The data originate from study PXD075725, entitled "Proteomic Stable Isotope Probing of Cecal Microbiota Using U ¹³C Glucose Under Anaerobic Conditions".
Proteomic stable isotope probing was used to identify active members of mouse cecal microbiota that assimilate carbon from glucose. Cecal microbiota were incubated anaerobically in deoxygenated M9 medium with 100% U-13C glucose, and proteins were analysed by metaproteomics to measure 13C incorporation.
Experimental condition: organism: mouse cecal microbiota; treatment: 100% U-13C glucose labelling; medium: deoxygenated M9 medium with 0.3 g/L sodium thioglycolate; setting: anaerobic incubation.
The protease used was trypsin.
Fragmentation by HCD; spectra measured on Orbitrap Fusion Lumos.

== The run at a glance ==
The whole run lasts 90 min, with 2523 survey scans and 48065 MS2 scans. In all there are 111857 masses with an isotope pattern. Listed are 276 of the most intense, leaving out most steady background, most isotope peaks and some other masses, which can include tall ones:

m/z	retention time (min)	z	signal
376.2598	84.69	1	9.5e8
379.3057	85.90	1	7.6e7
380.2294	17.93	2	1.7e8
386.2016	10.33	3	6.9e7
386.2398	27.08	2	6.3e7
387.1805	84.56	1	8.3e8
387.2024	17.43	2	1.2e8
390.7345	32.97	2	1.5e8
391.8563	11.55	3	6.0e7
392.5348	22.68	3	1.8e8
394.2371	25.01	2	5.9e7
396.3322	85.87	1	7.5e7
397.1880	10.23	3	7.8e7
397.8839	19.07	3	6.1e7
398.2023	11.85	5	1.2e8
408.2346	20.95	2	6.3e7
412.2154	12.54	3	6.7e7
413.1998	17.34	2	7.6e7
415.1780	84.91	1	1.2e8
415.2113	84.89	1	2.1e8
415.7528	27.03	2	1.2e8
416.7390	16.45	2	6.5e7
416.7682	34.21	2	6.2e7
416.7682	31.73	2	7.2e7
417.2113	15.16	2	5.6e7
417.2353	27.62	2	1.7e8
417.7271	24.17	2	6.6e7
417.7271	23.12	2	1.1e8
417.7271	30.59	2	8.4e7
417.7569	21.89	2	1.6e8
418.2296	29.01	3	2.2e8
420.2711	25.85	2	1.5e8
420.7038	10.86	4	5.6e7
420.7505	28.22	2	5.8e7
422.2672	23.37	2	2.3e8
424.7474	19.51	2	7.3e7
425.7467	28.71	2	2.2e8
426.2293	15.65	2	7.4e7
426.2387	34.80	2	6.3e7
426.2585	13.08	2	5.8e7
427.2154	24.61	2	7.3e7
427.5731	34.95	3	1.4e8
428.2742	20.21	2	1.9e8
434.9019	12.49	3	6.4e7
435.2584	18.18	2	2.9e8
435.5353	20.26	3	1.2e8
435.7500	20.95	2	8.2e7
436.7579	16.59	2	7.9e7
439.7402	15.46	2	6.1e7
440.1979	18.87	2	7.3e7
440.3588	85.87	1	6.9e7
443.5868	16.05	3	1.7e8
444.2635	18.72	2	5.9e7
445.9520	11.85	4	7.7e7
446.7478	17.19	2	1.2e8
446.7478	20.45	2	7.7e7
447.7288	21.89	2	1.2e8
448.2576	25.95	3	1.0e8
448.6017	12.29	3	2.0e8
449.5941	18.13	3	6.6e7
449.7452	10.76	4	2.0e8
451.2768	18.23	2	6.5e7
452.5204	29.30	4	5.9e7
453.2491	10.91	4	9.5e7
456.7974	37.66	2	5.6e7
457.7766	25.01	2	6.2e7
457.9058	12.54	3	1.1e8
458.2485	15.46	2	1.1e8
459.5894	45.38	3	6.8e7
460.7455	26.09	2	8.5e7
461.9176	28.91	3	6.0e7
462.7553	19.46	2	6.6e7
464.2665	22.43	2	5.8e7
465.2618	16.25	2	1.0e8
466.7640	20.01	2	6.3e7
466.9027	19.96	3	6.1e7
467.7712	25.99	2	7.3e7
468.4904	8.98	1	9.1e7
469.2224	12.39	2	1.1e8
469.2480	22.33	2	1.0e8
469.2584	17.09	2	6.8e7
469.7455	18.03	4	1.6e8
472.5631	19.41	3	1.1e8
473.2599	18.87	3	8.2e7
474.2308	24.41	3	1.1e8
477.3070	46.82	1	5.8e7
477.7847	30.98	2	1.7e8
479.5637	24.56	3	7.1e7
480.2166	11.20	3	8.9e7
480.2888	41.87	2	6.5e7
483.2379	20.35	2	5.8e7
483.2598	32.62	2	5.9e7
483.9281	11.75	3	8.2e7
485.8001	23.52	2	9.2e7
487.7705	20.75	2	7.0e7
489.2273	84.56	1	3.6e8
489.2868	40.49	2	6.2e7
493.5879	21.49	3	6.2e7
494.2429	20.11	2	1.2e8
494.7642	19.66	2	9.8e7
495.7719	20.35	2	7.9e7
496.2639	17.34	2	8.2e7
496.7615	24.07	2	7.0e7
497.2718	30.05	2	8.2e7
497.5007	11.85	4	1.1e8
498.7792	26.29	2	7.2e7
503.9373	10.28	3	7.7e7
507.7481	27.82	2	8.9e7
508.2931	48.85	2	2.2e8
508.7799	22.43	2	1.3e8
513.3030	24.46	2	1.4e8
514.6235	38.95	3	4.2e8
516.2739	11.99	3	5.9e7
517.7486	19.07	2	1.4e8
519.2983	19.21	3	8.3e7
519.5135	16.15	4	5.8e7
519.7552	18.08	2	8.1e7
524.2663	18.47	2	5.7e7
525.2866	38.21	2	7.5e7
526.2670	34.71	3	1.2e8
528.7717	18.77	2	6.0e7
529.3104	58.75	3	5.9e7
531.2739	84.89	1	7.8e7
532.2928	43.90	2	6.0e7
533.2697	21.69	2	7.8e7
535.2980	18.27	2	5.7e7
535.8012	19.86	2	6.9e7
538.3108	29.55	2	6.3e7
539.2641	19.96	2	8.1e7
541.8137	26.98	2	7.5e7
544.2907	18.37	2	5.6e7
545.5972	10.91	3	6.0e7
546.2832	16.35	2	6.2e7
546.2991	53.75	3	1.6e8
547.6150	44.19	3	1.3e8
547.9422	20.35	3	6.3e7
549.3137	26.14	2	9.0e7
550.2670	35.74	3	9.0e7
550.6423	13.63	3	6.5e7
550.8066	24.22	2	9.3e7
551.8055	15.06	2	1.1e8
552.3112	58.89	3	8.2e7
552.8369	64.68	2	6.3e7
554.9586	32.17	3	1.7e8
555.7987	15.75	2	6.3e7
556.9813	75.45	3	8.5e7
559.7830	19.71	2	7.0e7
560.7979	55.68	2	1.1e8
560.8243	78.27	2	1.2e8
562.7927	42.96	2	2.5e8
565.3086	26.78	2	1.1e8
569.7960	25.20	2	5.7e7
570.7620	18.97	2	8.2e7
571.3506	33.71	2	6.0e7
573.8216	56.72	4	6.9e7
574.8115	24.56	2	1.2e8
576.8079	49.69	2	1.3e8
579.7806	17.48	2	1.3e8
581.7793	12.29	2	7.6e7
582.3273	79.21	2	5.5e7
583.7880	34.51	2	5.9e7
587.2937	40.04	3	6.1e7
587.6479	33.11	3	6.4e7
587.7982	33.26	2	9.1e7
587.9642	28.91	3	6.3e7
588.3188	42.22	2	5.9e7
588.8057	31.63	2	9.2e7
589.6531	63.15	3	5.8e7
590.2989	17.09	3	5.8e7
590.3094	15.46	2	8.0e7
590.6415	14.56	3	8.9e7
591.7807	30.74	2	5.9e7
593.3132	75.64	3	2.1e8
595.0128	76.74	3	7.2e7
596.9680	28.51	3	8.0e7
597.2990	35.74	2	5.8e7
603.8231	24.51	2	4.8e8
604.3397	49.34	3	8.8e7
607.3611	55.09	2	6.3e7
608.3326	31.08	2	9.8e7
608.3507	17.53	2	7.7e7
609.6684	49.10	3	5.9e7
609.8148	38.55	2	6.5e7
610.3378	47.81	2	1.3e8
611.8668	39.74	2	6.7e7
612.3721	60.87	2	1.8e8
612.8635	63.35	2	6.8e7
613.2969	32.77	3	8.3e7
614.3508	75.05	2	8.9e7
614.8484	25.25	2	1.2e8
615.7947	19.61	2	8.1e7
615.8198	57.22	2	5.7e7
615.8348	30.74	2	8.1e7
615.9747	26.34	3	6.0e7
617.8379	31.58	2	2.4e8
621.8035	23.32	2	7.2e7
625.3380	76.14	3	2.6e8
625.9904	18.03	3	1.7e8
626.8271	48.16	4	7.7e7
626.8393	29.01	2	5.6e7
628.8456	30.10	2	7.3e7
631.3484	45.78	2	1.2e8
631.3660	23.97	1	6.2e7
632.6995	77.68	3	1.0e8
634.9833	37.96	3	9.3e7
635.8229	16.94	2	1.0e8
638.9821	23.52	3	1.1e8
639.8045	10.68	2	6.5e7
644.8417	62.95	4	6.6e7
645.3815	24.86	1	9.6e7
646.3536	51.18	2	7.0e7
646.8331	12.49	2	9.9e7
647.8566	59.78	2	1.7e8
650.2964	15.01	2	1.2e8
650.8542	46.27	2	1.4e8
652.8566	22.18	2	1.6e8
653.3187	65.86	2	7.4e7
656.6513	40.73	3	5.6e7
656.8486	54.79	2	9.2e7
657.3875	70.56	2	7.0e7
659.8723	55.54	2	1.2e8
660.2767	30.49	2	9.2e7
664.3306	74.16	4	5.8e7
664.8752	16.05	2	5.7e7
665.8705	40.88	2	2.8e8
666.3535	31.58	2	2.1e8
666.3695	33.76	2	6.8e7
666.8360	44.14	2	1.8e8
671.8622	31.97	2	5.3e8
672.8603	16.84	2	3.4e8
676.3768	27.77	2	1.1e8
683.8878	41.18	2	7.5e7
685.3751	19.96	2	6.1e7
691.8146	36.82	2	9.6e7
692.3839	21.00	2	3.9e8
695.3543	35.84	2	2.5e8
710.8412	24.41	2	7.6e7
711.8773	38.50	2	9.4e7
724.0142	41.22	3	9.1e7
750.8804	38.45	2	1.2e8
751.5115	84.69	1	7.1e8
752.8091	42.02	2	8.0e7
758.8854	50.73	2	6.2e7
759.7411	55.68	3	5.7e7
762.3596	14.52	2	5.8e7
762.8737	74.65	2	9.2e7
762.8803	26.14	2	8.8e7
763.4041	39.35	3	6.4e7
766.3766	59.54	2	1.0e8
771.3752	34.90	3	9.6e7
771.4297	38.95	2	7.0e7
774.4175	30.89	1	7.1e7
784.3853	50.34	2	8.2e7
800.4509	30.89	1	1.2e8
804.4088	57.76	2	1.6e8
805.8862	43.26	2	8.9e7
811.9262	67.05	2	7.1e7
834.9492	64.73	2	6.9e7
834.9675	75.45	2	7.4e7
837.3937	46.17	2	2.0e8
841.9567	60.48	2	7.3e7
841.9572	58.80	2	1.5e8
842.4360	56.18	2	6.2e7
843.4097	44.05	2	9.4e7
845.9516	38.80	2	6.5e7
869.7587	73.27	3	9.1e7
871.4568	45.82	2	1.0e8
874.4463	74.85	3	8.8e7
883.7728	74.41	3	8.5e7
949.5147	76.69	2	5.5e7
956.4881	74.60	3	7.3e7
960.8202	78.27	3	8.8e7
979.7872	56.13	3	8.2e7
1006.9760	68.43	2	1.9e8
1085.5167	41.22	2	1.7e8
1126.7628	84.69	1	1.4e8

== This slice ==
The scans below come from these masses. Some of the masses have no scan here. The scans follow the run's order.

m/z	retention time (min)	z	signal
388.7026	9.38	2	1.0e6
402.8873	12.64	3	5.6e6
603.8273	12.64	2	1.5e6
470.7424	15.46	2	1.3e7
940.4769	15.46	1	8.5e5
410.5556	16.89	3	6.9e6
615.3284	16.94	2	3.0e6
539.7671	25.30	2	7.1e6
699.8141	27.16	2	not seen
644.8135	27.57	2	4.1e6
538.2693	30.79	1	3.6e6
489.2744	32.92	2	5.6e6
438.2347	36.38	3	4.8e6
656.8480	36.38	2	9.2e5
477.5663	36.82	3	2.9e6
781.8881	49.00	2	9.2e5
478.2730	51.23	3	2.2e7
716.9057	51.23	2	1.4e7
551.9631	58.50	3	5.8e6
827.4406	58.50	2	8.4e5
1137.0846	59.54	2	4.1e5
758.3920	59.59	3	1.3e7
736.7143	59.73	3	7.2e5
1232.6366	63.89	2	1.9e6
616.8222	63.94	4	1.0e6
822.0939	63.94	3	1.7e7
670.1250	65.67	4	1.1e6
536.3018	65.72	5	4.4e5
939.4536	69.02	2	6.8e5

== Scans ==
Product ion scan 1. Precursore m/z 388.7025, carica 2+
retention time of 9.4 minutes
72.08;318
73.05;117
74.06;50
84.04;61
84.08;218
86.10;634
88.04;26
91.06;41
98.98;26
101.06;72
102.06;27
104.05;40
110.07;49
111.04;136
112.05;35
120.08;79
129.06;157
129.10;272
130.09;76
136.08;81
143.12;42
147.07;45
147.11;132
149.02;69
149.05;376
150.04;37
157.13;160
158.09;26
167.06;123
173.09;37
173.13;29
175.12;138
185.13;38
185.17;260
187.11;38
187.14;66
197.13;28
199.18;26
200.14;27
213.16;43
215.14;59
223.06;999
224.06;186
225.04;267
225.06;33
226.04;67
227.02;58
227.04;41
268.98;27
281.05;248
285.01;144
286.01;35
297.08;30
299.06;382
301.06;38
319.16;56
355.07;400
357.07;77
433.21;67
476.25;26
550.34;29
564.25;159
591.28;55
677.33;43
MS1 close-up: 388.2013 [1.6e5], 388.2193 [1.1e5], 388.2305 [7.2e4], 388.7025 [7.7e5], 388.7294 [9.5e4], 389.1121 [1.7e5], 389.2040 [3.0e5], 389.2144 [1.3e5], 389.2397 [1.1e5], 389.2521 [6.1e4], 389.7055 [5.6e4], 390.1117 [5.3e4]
Best match: VIMNGDK
Confidence in the match: very high
Close rivals: none
Peak annotations: 72.08 (V immonium) | 84.08 (K-NH3 immonium) | 86.10 (L/I immonium) | 88.04 (D immonium) | 104.05 (M immonium) | 129.10 (y1-H2O) | 130.09 (y1-NH3) | 147.11 (y1) | 185.17 (a2) | 213.16 (b2) | 319.16 (y3) | 433.21 (y4) | 564.25 (y5) | 677.33 (y6)

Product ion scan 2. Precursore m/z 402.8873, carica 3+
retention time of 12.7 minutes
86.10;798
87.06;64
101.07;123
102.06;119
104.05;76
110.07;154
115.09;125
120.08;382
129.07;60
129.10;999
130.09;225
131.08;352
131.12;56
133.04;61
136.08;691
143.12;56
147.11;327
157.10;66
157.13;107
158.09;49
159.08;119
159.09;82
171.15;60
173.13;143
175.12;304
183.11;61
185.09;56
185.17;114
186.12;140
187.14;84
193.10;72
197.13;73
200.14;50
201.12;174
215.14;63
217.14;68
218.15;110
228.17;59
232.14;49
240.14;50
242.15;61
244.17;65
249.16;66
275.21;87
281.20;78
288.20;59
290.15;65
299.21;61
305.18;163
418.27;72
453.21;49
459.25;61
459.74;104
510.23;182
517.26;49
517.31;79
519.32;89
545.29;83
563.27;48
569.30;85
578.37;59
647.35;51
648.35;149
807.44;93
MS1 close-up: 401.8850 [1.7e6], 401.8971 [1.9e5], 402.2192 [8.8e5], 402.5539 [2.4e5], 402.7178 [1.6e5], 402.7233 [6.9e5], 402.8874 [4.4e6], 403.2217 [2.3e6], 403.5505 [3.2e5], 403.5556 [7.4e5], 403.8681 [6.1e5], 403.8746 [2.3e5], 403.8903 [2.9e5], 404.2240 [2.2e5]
Best match: SALQNDGFVKK
Confidence in the match: very high
Close rivals: none
Peak annotations: 86.10 (L/I immonium) | 87.06 (N immonium) | 101.07 (Q immonium) | 120.08 (F immonium) | 129.10 (y1-H2O) | 130.09 (y1-NH3) | 131.08 (a2) | 147.11 (y1) | 159.08 (b2) | 244.17 (a3) | 275.21 (y2) | 459.25 (y8-H2O++) | 459.74 (y8-NH3++) | 578.37 (y5) | 807.44 (y7)

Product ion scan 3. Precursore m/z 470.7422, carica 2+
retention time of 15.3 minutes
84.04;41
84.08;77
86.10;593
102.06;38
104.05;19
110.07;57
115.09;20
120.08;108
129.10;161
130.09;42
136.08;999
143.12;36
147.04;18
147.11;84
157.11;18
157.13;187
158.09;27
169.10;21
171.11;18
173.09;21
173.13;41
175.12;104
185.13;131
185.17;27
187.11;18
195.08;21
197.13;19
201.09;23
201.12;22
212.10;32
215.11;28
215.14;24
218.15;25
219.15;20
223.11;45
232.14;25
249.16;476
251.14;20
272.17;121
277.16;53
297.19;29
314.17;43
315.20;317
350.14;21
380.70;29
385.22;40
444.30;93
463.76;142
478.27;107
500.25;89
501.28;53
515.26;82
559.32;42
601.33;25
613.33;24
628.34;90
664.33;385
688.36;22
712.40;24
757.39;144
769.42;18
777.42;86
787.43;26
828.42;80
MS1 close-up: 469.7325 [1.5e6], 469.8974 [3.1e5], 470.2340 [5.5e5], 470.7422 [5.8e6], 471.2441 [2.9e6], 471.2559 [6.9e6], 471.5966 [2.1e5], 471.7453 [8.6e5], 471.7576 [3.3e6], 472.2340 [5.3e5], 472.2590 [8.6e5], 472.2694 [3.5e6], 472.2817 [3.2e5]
Best match: YLGEYPAK
Confidence in the match: very high
Close rivals: none
Peak annotations: 84.04 (E-H2O immonium) | 84.08 (K-NH3 immonium) | 86.10 (L/I immonium) | 102.06 (E immonium) | 129.10 (y1-H2O) | 130.09 (y1-NH3) | 136.08 (Y immonium) | 143.12 (int. LG-CO) | 147.11 (y1) | 169.10 (int. PA) | 171.11 (int. LG) | 201.12 (y2-NH3) | 218.15 (y2) | 249.16 (a2) | 277.16 (b2) | 297.19 (y3-H2O) | 315.20 (y3) | 350.14 (int. GEY) | 380.70 (y7-NH3++) | 478.27 (y4) | 664.33 (y6) | 777.42 (y7)

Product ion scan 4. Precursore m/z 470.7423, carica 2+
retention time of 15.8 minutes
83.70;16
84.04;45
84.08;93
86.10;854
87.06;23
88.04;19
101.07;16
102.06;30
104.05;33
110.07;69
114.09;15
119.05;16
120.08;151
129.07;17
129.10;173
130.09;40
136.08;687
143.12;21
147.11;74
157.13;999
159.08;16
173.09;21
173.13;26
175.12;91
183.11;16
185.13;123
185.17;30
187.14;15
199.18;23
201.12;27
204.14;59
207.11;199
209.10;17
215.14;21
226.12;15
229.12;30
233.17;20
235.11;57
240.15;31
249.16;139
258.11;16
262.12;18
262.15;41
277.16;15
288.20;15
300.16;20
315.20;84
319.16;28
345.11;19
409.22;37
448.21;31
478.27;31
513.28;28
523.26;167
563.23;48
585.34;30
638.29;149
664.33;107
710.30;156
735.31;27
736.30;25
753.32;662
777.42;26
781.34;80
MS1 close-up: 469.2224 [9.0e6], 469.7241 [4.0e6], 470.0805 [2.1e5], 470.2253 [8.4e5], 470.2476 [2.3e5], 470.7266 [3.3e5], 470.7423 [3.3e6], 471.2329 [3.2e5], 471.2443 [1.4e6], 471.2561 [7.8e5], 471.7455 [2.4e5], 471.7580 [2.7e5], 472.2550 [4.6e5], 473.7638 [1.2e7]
The same precursor as scan 3 and at about the same time. The peaks in common include scan 3's b2, y1, y3, y4, y6 and y7.
Best match: YLGEYPAK
Confidence in the match: high
Close rivals: none
Peak annotations: 84.04 (E-H2O immonium) | 84.08 (K-NH3 immonium) | 86.10 (L/I immonium) | 102.06 (E immonium) | 129.10 (y1-H2O) | 130.09 (y1-NH3) | 136.08 (Y immonium) | 147.11 (y1) | 201.12 (y2-NH3) | 249.16 (a2) | 277.16 (b2) | 300.16 (int. LGE) | 315.20 (y3) | 478.27 (y4) | 664.33 (y6) | 777.42 (y7)

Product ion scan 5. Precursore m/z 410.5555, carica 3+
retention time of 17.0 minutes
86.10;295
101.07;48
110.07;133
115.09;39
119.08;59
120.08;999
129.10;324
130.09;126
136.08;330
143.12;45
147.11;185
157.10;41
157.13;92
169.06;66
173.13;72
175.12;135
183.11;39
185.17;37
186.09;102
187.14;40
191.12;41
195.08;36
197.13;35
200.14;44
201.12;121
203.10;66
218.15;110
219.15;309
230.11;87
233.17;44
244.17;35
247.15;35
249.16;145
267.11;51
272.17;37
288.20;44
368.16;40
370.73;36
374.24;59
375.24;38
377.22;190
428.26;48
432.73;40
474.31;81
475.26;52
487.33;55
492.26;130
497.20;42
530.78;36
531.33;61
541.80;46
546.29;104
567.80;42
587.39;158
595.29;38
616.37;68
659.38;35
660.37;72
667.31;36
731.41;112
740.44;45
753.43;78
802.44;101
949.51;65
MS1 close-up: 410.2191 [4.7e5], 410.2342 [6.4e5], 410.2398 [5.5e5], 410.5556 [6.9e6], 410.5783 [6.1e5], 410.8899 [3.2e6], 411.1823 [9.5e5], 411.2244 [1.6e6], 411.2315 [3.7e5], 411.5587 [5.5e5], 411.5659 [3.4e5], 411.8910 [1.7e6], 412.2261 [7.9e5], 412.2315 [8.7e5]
Best match: FVTEHEIGVAK
Confidence in the match: very high
Close rivals: none
Peak annotations: 86.10 (L/I immonium) | 110.07 (H immonium) | 120.08 (F immonium) | 129.10 (y1-H2O) | 130.09 (y1-NH3) | 147.11 (y1) | 157.10 (int. GV) | 200.14 (y2-H2O) | 201.12 (y2-NH3) | 218.15 (y2) | 219.15 (a2) | 244.17 (y5++) | 247.15 (b2) | 267.11 (int. EH) | 368.16 (int. TEH) | 374.24 (y4) | 377.22 (y7++) | 432.73 (y8-H2O++) | 487.33 (y5) | 492.26 (y9++) | 497.20 (int. TEHE) | 541.80 (y10++) | 616.37 (y6) | 753.43 (y7)

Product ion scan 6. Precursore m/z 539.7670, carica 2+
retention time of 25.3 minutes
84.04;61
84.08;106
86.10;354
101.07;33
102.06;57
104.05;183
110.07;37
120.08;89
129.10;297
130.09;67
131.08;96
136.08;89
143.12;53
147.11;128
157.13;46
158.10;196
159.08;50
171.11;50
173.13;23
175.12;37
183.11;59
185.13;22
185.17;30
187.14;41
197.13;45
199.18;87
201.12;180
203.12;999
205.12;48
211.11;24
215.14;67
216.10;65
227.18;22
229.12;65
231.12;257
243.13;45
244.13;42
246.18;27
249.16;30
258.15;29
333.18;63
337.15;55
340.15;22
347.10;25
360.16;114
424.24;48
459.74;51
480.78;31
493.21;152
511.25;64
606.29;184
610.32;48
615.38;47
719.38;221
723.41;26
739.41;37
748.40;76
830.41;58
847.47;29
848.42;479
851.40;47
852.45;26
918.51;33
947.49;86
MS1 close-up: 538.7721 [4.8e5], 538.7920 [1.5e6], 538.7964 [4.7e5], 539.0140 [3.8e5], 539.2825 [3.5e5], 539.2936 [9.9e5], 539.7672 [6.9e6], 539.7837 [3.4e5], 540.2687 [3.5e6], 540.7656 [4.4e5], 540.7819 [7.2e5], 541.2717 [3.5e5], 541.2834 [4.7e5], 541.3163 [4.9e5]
Best match: MVEIIC[Carbamidomethyl]GEK
Confidence in the match: very high
Close rivals: none
Peak annotations: 84.04 (E-H2O immonium) | 84.08 (K-NH3 immonium) | 86.10 (L/I immonium) | 102.06 (E immonium) | 104.05 (M immonium) | 129.10 (y1-H2O) | 130.09 (y1-NH3) | 147.11 (y1) | 199.18 (int. II-CO) | 201.12 (int. VE-CO) | 203.12 (a2) | 211.11 (int. VE-H2O) | 215.14 (int. EI-CO) | 227.18 (int. II) | 229.12 (int. VE) | 231.12 (b2) | 243.13 (int. EI) | 258.15 (y2-H2O) | 333.18 (y3) | 347.10 (int. C[Carbamidomethyl]GE) | 360.16 (b3) | 493.21 (y4) | 606.29 (y5) | 719.38 (y6) | 830.41 (y7-H2O) | 848.42 (y7) | 947.49 (y8)

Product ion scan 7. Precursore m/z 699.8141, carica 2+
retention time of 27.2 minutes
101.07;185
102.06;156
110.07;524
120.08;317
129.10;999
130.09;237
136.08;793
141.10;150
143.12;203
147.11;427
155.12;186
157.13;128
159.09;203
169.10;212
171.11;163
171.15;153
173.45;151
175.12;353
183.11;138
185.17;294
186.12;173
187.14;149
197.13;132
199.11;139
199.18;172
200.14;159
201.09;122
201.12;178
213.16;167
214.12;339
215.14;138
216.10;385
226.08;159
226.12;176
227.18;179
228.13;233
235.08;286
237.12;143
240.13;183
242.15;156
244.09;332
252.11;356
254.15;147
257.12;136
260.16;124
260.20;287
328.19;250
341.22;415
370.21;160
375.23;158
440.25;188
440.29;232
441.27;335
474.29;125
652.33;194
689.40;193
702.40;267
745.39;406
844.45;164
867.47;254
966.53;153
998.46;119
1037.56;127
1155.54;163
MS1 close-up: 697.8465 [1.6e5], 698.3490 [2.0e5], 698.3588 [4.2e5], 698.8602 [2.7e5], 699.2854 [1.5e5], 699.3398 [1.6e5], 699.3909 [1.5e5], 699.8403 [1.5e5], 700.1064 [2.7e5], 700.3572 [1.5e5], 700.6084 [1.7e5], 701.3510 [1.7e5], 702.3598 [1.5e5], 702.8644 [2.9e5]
Best match: no peptide assigned

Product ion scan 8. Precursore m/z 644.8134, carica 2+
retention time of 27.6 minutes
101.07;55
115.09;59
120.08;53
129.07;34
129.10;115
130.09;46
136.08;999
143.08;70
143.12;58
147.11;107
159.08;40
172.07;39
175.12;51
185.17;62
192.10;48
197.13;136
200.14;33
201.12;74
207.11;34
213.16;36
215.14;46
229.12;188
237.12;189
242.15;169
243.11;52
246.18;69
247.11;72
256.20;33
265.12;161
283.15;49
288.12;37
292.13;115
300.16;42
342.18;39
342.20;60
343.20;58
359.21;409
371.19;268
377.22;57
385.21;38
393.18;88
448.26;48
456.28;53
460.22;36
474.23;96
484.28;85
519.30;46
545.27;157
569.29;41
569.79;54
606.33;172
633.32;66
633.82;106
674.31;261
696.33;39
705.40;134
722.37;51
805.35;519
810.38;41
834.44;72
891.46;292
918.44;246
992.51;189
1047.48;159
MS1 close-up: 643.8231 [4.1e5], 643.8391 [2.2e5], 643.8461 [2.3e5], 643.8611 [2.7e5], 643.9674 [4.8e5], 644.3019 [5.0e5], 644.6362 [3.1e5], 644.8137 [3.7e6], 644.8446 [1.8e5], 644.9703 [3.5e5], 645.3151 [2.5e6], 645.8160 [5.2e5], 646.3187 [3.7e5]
Best match: AAVEIMEADPSR
Confidence in the match: very high
Close rivals: none
Peak annotations: 115.09 (a2) | 143.08 (b2) | 175.12 (y1) | 242.15 (b3) | 300.16 (int. AVE) | 342.18 (y3-NH3) | 342.20 (int. VEI) | 343.20 (a4) | 359.21 (y3) | 371.19 (b4) | 456.28 (a5) | 474.23 (y4) | 484.28 (b5) | 545.27 (y5) | 674.31 (y6) | 805.35 (y7) | 918.44 (y8) | 1047.48 (y9)

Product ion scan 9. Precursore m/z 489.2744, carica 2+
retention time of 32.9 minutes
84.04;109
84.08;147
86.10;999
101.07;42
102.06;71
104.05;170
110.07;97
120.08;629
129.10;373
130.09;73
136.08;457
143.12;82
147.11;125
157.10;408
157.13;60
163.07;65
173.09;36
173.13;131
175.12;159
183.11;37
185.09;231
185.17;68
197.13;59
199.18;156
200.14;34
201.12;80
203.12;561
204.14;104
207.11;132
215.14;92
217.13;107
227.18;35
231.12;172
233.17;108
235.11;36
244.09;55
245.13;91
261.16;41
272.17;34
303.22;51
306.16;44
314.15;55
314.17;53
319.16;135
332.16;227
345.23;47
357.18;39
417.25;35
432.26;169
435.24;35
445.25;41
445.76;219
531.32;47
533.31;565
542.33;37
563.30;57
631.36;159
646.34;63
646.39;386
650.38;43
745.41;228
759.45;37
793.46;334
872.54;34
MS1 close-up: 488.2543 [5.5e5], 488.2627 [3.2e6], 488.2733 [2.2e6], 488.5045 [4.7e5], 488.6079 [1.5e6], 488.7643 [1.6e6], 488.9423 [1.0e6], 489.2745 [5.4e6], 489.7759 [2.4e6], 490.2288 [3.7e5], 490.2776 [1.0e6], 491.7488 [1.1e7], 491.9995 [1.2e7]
Best match: SPFLTSGLR
Confidence in the match: very high
Close rivals: none
Peak annotations: 86.10 (L/I immonium) | 120.08 (F immonium) | 157.10 (a2) | 175.12 (y1) | 185.09 (b2) | 197.13 (int. LT-H2O) | 215.14 (int. LT) | 217.13 (int. PF-CO) | 233.17 (int. FL-CO) | 245.13 (int. PF) | 261.16 (int. FL) | 314.15 (b3-H2O) | 332.16 (b3) | 345.23 (y3) | 417.25 (a4) | 432.26 (y4) | 445.25 (b4) | 445.76 (y8++) | 533.31 (y5) | 646.39 (y6) | 793.46 (y7)

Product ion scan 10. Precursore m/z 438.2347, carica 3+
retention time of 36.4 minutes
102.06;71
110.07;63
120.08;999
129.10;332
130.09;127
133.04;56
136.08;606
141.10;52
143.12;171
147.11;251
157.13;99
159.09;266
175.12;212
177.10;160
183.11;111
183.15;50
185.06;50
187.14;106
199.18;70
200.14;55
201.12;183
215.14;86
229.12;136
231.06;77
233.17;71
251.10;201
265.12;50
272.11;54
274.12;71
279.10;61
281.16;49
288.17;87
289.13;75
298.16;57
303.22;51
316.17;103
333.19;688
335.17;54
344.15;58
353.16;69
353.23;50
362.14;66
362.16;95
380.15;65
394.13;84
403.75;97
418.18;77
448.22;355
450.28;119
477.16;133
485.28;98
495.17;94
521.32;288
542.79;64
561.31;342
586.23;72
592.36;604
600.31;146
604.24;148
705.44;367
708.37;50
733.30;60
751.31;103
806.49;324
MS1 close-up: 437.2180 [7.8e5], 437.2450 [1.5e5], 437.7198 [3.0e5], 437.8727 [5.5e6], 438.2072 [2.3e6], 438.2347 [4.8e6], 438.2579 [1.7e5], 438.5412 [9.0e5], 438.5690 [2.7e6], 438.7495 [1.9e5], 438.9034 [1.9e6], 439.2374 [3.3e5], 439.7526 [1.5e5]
Best match: IDDYTLAAFKR
Confidence in the match: very high
Close rivals: none
Peak annotations: 120.08 (F immonium) | 136.08 (Y immonium) | 175.12 (y1) | 187.14 (int. TL-CO) | 201.12 (a2) | 215.14 (int. TL) | 229.12 (b2) | 231.06 (int. DD) | 251.10 (int. DY-CO) | 265.12 (int. YT) | 279.10 (int. DY) | 288.17 (y5-NH3++) | 303.22 (y2) | 344.15 (b3) | 353.23 (y6++) | 362.14 (int. DYT-H2O) | 380.15 (int. DYT) | 394.13 (int. DDY) | 403.75 (y7++) | 450.28 (y3) | 485.28 (y8++) | 495.17 (int. DDYT) | 521.32 (y4) | 542.79 (y9++) | 592.36 (y5) | 600.31 (y10++) | 705.44 (y6) | 806.49 (y7)

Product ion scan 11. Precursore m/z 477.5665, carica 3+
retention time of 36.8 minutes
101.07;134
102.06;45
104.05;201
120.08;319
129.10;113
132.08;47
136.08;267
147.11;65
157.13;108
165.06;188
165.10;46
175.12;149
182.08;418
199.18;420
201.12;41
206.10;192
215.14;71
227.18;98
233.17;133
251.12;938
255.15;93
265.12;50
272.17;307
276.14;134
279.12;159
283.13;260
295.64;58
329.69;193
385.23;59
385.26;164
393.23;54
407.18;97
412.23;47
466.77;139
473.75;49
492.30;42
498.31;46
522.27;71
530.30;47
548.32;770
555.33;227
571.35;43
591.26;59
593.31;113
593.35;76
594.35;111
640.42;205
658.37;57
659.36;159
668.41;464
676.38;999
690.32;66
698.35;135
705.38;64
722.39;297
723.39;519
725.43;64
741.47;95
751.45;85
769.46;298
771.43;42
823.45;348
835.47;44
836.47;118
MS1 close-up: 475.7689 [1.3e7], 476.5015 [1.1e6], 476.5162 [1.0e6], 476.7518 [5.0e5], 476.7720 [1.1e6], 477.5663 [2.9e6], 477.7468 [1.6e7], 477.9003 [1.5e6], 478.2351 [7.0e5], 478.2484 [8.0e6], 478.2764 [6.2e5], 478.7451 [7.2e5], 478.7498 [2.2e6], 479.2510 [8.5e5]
Best match: QDVHQVMAEAFR
Confidence in the match: low
Close rivals: none
Peak annotations: 101.07 (a1) | 102.06 (E immonium) | 104.05 (M immonium) | 120.08 (F immonium) | 175.12 (y1) | 295.64 (b5-H2O++) | 393.23 (y3) | 522.27 (y4) | 591.26 (b5-NH3) | 593.31 (y5) | 690.32 (b6-NH3)
Looks chimeric with: MFQYLPR, 2+, precursor 477.75. Ions: 272.17 (y2) | 279.12 (b2) | 385.26 (y3) | 407.18 (b3) | 548.32 (y4) | 676.38 (y5) | 823.45 (y6)

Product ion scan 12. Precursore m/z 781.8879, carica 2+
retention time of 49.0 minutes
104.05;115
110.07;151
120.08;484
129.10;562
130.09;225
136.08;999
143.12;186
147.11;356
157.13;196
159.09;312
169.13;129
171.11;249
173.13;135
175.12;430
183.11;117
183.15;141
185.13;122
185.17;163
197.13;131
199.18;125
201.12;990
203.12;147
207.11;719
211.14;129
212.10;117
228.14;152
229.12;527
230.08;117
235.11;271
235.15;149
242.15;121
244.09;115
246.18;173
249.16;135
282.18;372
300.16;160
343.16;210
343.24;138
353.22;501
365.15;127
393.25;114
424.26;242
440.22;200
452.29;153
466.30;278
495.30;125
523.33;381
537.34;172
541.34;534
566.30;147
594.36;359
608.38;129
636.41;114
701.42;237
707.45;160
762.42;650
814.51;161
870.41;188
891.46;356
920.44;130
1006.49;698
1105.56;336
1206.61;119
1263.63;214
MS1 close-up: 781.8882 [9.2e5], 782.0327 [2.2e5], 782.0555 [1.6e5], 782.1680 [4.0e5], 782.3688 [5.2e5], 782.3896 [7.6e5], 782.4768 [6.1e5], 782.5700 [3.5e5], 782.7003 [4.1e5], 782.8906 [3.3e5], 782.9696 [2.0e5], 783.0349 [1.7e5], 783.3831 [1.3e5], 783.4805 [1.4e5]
Best match: DLAGTVDEPVYIDR
Confidence in the match: very high
Close rivals: none
Peak annotations: 136.08 (Y immonium) | 175.12 (y1) | 201.12 (a2) | 229.12 (b2) | 242.15 (int. LAG) | 300.16 (b3) | 440.22 (b5-H2O) | 566.30 (y4) | 762.42 (y6) | 891.46 (y7) | 1006.49 (y8) | 1105.56 (y9) | 1206.61 (y10) | 1263.63 (y11)

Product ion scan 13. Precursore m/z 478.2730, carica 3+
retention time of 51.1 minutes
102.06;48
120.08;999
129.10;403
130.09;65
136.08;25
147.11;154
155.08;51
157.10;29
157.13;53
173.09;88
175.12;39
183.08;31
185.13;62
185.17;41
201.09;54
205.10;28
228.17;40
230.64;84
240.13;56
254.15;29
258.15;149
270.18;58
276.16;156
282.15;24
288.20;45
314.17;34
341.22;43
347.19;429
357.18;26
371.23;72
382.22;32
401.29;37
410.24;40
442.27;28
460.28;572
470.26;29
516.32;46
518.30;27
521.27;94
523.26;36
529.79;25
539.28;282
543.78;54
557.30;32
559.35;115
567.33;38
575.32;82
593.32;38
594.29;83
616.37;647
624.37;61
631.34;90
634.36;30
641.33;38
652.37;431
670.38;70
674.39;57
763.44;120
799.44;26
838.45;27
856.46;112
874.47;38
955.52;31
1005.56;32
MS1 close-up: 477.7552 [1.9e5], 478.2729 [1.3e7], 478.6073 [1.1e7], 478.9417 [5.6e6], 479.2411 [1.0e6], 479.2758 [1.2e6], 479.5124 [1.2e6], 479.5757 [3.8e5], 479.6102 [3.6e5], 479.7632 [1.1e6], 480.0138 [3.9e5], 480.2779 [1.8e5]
Best match: EAVKELFGVIAEK
Confidence in the match: very high
Close rivals: none
Peak annotations: 102.06 (a1) | 120.08 (F immonium) | 129.10 (y1-H2O) | 130.09 (y1-NH3) | 147.11 (y1) | 157.10 (int. GV) | 157.13 (int. IA-CO) | 173.09 (a2) | 183.08 (b2-H2O) | 185.13 (int. IA) | 201.09 (b2) | 205.10 (int. FG) | 228.17 (int. VK) | 230.64 (y4++) | 258.15 (y2-H2O) | 270.18 (int. GVI) | 276.16 (y2) | 282.15 (b3-H2O) | 314.17 (int. IAE) | 341.22 (int. GVIA) | 347.19 (y3) | 371.23 (int. KEL) | 382.22 (y7++) | 410.24 (b4-H2O) | 442.27 (y4-H2O) | 460.28 (y4) | 518.30 (int. KELF) | 539.28 (b5-H2O) | 559.35 (y5) | 567.33 (y10++) | 616.37 (y6) | 652.37 (b6-H2O) | 670.38 (b6) | 763.44 (y7) | 799.44 (b7-H2O) | 856.46 (b8-H2O) | 874.47 (b8) | 955.52 (b9-H2O) | 1005.56 (y9)

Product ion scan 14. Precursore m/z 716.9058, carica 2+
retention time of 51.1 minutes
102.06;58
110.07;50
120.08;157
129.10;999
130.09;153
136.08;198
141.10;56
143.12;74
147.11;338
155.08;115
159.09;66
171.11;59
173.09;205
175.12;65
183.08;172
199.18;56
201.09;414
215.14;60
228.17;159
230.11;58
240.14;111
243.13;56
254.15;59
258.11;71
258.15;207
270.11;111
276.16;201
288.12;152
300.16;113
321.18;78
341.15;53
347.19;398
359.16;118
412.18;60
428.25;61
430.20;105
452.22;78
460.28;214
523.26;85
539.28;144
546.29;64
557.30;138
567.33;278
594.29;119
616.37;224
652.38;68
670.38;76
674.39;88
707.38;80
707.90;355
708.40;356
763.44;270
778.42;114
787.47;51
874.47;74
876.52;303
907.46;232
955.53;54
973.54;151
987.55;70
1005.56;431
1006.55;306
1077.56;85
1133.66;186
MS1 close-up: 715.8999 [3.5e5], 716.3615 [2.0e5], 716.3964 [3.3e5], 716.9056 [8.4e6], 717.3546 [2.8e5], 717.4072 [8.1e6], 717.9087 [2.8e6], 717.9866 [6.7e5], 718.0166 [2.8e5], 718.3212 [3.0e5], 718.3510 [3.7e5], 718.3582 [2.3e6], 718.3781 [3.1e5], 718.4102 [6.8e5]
Same neutral mass as scan 13, at another charge and at about the same time. The peaks in common include that scan's y1, y2, y3, y4, y6, y7, y9 and y10++.
Best match: EAVKELFGVIAEK
Confidence in the match: very high
Close rivals: none
Peak annotations: 102.06 (a1) | 120.08 (F immonium) | 129.10 (y1-H2O) | 130.09 (y1-NH3) | 143.12 (int. AV-CO) | 147.11 (y1) | 171.11 (int. AV) | 173.09 (a2) | 183.08 (b2-H2O) | 201.09 (b2) | 215.14 (int. EL-CO) | 228.17 (int. VK) | 243.13 (int. EL) | 258.15 (y2-H2O) | 276.16 (y2) | 300.16 (b3) | 347.19 (y3) | 428.25 (b4) | 460.28 (y4) | 539.28 (b5-H2O) | 557.30 (b5) | 567.33 (y10++) | 616.37 (y6) | 670.38 (b6) | 707.90 (prec-H2O++) | 708.40 (prec-H2O++ M+1) | 763.44 (y7) | 874.47 (b8) | 876.52 (y8) | 955.53 (b9-H2O) | 973.54 (b9) | 987.55 (y9-H2O) | 1005.56 (y9) | 1133.66 (y10)

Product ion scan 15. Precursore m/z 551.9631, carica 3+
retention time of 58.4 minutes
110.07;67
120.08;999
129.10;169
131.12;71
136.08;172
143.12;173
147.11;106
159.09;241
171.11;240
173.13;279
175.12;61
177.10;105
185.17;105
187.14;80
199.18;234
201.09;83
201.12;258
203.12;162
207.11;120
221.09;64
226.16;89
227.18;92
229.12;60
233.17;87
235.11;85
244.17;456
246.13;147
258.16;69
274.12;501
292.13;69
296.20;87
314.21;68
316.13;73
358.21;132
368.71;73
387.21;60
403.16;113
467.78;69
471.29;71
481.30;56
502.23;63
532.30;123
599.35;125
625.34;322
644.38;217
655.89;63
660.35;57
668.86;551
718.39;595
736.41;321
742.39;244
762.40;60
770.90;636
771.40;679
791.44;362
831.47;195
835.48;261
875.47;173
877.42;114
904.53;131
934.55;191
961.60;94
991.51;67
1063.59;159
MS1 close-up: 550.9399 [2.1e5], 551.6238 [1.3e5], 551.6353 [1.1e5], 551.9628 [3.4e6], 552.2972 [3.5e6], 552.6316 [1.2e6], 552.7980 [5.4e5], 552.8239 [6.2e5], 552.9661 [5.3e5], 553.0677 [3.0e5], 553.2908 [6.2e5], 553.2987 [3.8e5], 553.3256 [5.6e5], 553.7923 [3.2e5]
Best match: LGFSWEVVHQLNPK
Confidence in the match: very high
Close rivals: none
Peak annotations: 110.07 (H immonium) | 120.08 (F immonium) | 129.10 (y1-H2O) | 143.12 (a2) | 147.11 (y1) | 159.09 (W immonium) | 171.11 (b2) | 201.12 (int. EV-CO) | 207.11 (int. FS-CO) | 226.16 (y2-H2O) | 229.12 (int. EV) | 235.11 (int. FS) | 244.17 (y2) | 246.13 (int. SW-CO) | 274.12 (int. SW) | 292.13 (int. GFS) | 316.13 (int. WE) | 358.21 (y3) | 368.71 (y6++) | 387.21 (b4-H2O) | 403.16 (int. SWE) | 467.78 (y8++) | 471.29 (y4) | 502.23 (int. SWEV) | 532.30 (y9++) | 599.35 (y5) | 625.34 (y10++) | 660.35 (y11-NH3++) | 668.86 (y11++) | 736.41 (y6) | 742.39 (y12++) | 770.90 (y13++) | 771.40 (y13++ M+1) | 835.48 (y7) | 934.55 (y8) | 1063.59 (y9)

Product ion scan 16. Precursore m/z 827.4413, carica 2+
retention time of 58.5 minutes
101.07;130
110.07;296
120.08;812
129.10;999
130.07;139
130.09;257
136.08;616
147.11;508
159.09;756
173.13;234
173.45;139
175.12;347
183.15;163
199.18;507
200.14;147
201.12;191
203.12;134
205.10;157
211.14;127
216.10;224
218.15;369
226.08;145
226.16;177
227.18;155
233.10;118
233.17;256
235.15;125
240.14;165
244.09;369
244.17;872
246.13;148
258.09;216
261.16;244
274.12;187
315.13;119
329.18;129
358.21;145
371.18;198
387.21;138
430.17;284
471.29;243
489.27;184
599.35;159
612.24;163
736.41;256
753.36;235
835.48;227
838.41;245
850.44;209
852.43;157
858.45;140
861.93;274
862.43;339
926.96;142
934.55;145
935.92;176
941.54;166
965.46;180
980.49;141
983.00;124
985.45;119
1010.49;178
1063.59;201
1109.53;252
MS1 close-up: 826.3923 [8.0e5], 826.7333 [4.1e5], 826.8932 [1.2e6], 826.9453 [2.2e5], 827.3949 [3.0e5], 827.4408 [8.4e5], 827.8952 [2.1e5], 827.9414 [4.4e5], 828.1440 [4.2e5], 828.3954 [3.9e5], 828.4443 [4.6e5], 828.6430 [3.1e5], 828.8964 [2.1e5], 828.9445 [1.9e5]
The same neutral mass as scan 15, at another charge and at about the same time. The peaks in common include that scan's y2, y3, y4, y5, y6, y7, y8 and y9.
Best match: LGFSWEVVHQLNPK
Confidence in the match: very high
Close rivals: none
Peak annotations: 101.07 (Q immonium) | 110.07 (H immonium) | 120.08 (F immonium) | 129.10 (y1-H2O) | 130.09 (y1-NH3) | 147.11 (y1) | 159.09 (W immonium) | 226.16 (y2-H2O) | 244.17 (y2) | 358.21 (y3) | 387.21 (b4-H2O) | 471.29 (y4) | 599.35 (y5) | 736.41 (y6) | 835.48 (y7) | 934.55 (y8) | 1063.59 (y9)

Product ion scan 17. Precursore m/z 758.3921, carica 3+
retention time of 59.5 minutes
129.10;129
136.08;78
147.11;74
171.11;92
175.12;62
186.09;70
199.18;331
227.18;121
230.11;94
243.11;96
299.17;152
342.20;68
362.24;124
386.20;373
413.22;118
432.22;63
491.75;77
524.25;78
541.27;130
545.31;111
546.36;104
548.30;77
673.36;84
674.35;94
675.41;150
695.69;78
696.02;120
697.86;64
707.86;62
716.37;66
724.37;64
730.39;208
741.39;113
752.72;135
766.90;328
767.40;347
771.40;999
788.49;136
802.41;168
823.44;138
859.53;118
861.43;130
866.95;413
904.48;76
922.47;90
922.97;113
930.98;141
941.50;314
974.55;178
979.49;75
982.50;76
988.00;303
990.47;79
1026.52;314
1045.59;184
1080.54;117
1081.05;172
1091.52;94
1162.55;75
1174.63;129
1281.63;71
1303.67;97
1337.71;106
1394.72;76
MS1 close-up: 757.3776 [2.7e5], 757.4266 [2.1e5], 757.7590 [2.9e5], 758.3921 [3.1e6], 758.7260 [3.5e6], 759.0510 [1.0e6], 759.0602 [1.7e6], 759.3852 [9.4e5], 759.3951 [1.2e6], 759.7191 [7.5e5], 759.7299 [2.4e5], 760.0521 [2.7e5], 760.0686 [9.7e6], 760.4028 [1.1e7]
Best match: LGQNQSITQEEADALEAISKK
Confidence in the match: very high
Close rivals: none
Peak annotations: 129.10 (y1-H2O) | 147.11 (y1) | 171.11 (b2) | 186.09 (int. GQ) | 230.11 (int. TQ) | 243.11 (int. QN) | 299.17 (b3) | 362.24 (y3) | 413.22 (b4) | 524.25 (b5-NH3) | 541.27 (b5) | 546.36 (y5) | 675.41 (y6) | 707.86 (y13-NH3++) | 716.37 (y13++) | 724.37 (b7-NH3) | 741.39 (b7) | 752.72 (prec-NH3+++) | 766.90 (y14++) | 767.40 (y14++ M+1) | 788.49 (y7) | 823.44 (y15++) | 859.53 (y8) | 866.95 (y16++) | 922.47 (y17-NH3++) | 922.97 (y17-NH3++ M+1) | 930.98 (y17++) | 974.55 (y9) | 979.49 (y18-NH3++) | 988.00 (y18++) | 1045.59 (y10) | 1080.54 (y20++) | 1081.05 (y20++ M+1) | 1174.63 (y11) | 1303.67 (y12)
Looks chimeric with: VPSAVGYQPTLATEMGQLQER, 3+, precursor 759.05. Ions: 175.12 (y1) | 432.22 (y3) | 545.31 (y4) | 673.36 (y5) | 674.35 (b7) | 730.39 (y6) | 802.41 (b8) | 861.43 (y7) | 990.47 (y8) | 1091.52 (y9) | 1162.55 (y10)

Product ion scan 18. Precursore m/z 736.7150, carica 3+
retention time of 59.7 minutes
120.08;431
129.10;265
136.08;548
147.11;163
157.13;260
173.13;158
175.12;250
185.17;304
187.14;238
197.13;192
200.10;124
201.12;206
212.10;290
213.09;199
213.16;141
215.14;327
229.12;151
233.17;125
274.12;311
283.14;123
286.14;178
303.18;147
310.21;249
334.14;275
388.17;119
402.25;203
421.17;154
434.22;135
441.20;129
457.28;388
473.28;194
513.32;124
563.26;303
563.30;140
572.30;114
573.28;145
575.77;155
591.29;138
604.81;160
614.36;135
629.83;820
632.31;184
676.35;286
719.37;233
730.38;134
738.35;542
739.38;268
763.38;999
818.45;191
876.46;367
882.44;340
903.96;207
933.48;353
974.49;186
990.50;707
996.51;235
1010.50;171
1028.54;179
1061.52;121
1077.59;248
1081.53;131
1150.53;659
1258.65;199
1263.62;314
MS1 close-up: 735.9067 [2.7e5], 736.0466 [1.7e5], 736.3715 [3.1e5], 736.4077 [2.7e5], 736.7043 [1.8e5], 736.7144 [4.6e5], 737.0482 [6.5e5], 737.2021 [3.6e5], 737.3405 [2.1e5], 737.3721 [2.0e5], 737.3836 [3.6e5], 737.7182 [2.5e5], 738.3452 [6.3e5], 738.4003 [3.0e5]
Best match: ALNSVDKAATGVAQYFDPNVK
Confidence in the match: high
Close rivals: none
Peak annotations: 120.08 (F immonium) | 129.10 (y1-H2O) | 136.08 (Y immonium) | 147.11 (y1) | 157.13 (a2) | 457.28 (y4) | 572.30 (y5) | 719.37 (y6) | 882.44 (y7) | 1010.50 (y8) | 1028.54 (b11) | 1081.53 (y9)

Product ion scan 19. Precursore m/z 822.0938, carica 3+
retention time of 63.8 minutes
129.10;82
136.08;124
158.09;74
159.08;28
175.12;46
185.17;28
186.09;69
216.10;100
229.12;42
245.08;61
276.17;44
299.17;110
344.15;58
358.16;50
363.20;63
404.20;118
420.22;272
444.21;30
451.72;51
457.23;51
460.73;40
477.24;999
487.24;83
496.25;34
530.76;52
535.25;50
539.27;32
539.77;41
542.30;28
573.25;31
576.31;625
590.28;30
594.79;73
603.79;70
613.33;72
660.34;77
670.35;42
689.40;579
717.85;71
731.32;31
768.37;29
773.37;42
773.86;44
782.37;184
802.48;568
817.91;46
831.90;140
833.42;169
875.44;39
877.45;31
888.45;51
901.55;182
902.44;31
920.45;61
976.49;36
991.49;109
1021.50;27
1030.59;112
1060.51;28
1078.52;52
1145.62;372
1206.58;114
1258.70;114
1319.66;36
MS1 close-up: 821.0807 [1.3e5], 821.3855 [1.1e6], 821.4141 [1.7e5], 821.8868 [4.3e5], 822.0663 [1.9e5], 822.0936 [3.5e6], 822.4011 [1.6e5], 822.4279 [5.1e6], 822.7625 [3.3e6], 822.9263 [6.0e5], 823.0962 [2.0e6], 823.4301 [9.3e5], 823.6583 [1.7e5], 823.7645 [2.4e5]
Best match: NALKDAGYSASQIDEVILVGGSTR
Confidence in the match: very high
Close rivals: none
Peak annotations: 136.08 (Y immonium) | 158.09 (a2) | 159.08 (int. SA) | 175.12 (y1) | 186.09 (b2) | 216.10 (int. SQ) | 229.12 (int. ID) | 245.08 (int. DE) | 276.17 (y2) | 299.17 (b3) | 344.15 (int. DEV) | 358.16 (int. IDE) | 363.20 (y3) | 420.22 (y4) | 444.21 (int. SQID) | 451.72 (b9-H2O++) | 457.23 (int. IDEV) | 460.73 (b9++) | 477.24 (y5) | 487.24 (b10-H2O++) | 496.25 (b10++) | 530.76 (b11-H2O++) | 539.77 (b11++) | 542.30 (b5) | 576.31 (y6) | 594.79 (b12-H2O++) | 603.79 (b12++) | 613.33 (b6) | 660.34 (b13++) | 670.35 (b7) | 689.40 (y7) | 717.85 (b14++) | 773.37 (b15-H2O++) | 773.86 (b15-NH3++) | 782.37 (b15++) | 802.48 (y8) | 831.90 (b16++) | 833.42 (b8) | 888.45 (b17++) | 901.55 (y9) | 902.44 (b9-H2O) | 920.45 (b9) | 991.49 (b10) | 1030.59 (y10) | 1060.51 (b11-H2O) | 1078.52 (b11) | 1145.62 (y11) | 1206.58 (b12) | 1258.70 (y12) | 1319.66 (b13)

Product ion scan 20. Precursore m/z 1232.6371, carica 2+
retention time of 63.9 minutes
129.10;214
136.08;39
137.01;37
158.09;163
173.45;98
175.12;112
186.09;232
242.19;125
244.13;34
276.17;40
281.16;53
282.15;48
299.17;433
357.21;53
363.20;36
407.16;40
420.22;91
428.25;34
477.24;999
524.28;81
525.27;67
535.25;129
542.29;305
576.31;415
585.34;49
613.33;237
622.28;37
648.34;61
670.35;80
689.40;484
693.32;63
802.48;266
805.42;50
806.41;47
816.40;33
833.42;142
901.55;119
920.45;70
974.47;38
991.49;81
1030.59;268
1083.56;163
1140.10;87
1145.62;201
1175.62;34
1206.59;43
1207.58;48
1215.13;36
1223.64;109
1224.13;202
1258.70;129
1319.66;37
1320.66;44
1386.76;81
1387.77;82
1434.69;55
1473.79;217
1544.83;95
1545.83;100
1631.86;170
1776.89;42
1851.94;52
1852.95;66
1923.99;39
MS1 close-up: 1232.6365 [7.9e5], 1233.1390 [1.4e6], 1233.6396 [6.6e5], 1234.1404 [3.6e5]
The same neutral mass as scan 19, in a different charge state and at about the same time. Shared peaks include that scan's y5, y6, y7, y8, y9, y10, y11 and y12.
Best match: NALKDAGYSASQIDEVILVGGSTR
Confidence in the match: very high
Close rivals: none
Peak annotations: 136.08 (Y immonium) | 158.09 (a2) | 175.12 (y1) | 186.09 (b2) | 242.19 (int. LK) | 244.13 (int. KD) | 276.17 (y2) | 281.16 (b3-H2O) | 282.15 (b3-NH3) | 299.17 (b3) | 357.21 (int. LKD) | 363.20 (y3) | 407.16 (int. DAGY) | 420.22 (y4) | 428.25 (int. ALKD) | 477.24 (y5) | 524.28 (b5-H2O) | 525.27 (b5-NH3) | 542.29 (b5) | 576.31 (y6) | 585.34 (a6) | 613.33 (b6) | 670.35 (b7) | 689.40 (y7) | 802.48 (y8) | 805.42 (a8) | 816.40 (b8-NH3) | 833.42 (b8) | 901.55 (y9) | 920.45 (b9) | 991.49 (b10) | 1030.59 (y10) | 1083.56 (y21++) | 1140.10 (y22++) | 1145.62 (y11) | 1175.62 (y23++) | 1206.59 (b12) | 1207.58 (b12 M+1) | 1223.64 (prec-H2O++) | 1224.13 (prec-NH3++) | 1258.70 (y12) | 1319.66 (b13) | 1320.66 (b13 M+1) | 1386.76 (y13) | 1387.77 (y13 M+1) | 1434.69 (b14) | 1473.79 (y14) | 1544.83 (y15) | 1545.83 (y15 M+1) | 1631.86 (y16) | 1851.94 (y18) | 1852.95 (y18 M+1)

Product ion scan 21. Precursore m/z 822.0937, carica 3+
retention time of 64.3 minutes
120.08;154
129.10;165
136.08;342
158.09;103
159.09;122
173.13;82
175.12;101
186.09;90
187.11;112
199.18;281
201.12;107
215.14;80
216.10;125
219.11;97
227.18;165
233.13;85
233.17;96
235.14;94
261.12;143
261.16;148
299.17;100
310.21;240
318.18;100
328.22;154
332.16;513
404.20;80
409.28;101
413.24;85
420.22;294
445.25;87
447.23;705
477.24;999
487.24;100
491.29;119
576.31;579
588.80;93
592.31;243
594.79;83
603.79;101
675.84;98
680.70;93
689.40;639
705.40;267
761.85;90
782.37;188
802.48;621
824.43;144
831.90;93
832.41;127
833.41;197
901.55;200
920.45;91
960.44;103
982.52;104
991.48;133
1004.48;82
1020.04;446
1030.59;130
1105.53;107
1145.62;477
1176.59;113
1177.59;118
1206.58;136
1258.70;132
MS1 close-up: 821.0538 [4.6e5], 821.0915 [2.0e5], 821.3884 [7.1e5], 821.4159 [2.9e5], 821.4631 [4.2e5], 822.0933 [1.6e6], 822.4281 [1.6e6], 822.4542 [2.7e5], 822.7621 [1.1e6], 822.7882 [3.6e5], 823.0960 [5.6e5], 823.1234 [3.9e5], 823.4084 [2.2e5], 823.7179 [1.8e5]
Same precursor as scan 19 and at about the same time. Shared peaks include that scan's y5, y6, y7, y8, y9, y10, y11 and y12.
Best match: NALKDAGYSASQIDEVILVGGSTR
Confidence in the match: very high
Close rivals: none
Peak annotations: 136.08 (Y immonium) | 158.09 (a2) | 175.12 (y1) | 186.09 (b2) | 199.18 (int. IL-CO) | 216.10 (int. SQ) | 227.18 (int. IL) | 299.17 (b3) | 420.22 (y4) | 477.24 (y5) | 487.24 (b10-H2O++) | 576.31 (y6) | 594.79 (b12-H2O++) | 603.79 (b12++) | 689.40 (y7) | 782.37 (b15++) | 802.48 (y8) | 831.90 (b16++) | 832.41 (b16++ M+1) | 833.41 (b8) | 901.55 (y9) | 920.45 (b9) | 991.48 (b10) | 1030.59 (y10) | 1145.62 (y11) | 1206.58 (b12) | 1258.70 (y12)

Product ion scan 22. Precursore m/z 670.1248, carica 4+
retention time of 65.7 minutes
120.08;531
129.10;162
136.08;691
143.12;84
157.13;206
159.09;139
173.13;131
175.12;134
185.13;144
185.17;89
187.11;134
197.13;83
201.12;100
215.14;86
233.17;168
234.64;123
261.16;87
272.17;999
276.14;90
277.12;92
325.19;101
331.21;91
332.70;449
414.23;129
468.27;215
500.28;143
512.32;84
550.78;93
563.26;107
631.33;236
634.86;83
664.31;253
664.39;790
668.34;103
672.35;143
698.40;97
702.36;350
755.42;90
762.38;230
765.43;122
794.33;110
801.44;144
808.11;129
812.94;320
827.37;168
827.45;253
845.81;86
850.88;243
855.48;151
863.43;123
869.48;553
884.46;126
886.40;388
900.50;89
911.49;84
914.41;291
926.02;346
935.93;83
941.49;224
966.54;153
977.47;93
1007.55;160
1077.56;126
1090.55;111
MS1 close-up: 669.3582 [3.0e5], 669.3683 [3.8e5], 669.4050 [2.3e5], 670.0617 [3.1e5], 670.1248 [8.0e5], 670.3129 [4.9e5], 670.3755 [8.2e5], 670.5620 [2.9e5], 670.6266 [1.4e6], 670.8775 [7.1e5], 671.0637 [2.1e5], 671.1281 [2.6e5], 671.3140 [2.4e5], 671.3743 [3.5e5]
Best match: AAIENGLKDIIRTDNILYPVHGVR
Confidence in the match: high
Close rivals: none
Peak annotations: 136.08 (Y immonium) | 175.12 (y1) | 234.64 (y4++) | 331.21 (y3) | 332.70 (y6++) | 414.23 (y7++) | 468.27 (y4) | 664.39 (y6) | 698.40 (b13++) | 808.11 (y21+++) | 812.94 (b15++) | 827.45 (y7) | 845.81 (y22+++) | 869.48 (b16++) | 926.02 (b17++) | 1007.55 (b18++)

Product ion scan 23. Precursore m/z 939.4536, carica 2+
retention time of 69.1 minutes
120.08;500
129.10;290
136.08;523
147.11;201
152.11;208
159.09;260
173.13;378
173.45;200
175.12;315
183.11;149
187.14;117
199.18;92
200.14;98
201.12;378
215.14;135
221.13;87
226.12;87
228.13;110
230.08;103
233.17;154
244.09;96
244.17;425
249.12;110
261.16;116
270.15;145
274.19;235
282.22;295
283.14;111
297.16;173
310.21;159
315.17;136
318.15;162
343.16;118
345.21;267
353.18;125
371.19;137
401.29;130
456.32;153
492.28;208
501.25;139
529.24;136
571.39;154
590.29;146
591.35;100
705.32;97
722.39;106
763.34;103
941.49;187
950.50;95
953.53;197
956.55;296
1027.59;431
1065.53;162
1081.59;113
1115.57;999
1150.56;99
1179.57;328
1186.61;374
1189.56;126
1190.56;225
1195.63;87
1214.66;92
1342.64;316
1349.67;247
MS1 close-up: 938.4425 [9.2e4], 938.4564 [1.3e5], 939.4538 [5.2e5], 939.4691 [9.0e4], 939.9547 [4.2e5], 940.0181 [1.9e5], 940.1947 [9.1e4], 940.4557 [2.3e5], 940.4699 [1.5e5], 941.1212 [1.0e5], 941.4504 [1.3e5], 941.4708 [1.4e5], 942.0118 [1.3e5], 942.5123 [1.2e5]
Best match: VTSTFYNDDIMVFTPK
Confidence in the match: very high
Close rivals: none
Peak annotations: 120.08 (F immonium) | 129.10 (y1-H2O) | 136.08 (Y immonium) | 147.11 (y1) | 173.13 (a2) | 183.11 (b2-H2O) | 201.12 (b2) | 244.17 (y2) | 270.15 (b3-H2O) | 345.21 (y3) | 371.19 (b4-H2O) | 492.28 (y4) | 590.29 (y10++) | 591.35 (y5) | 722.39 (y6) | 950.50 (y8) | 1065.53 (y9) | 1179.57 (y10) | 1342.64 (y11)

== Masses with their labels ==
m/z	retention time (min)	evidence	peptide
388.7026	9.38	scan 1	VIMNGDK
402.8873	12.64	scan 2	SALQNDGFVKK
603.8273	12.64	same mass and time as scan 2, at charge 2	SALQNDGFVKK
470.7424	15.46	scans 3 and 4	YLGEYPAK
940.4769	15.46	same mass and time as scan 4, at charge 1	YLGEYPAK
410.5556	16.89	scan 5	FVTEHEIGVAK
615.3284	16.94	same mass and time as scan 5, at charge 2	FVTEHEIGVAK
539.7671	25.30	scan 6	MVEIIC[Carbamidomethyl]GEK
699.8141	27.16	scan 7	unknown
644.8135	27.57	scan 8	AAVEIMEADPSR
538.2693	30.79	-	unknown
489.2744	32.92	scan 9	SPFLTSGLR
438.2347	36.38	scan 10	IDDYTLAAFKR
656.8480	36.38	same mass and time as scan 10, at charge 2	IDDYTLAAFKR
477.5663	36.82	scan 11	QDVHQVMAEAFR (uncertain)
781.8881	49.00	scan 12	DLAGTVDEPVYIDR
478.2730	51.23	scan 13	EAVKELFGVIAEK
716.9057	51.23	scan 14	EAVKELFGVIAEK
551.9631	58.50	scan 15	LGFSWEVVHQLNPK
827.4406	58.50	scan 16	LGFSWEVVHQLNPK
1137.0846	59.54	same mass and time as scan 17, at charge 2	LGQNQSITQEEADALEAISKK
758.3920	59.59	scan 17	LGQNQSITQEEADALEAISKK
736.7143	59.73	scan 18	ALNSVDKAATGVAQYFDPNVK
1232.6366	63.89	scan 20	NALKDAGYSASQIDEVILVGGSTR
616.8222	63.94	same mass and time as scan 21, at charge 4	NALKDAGYSASQIDEVILVGGSTR
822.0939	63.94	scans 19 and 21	NALKDAGYSASQIDEVILVGGSTR
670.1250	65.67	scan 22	AAIENGLKDIIRTDNILYPVHGVR
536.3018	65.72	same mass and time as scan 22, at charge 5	AAIENGLKDIIRTDNILYPVHGVR
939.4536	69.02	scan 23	VTSTFYNDDIMVFTPK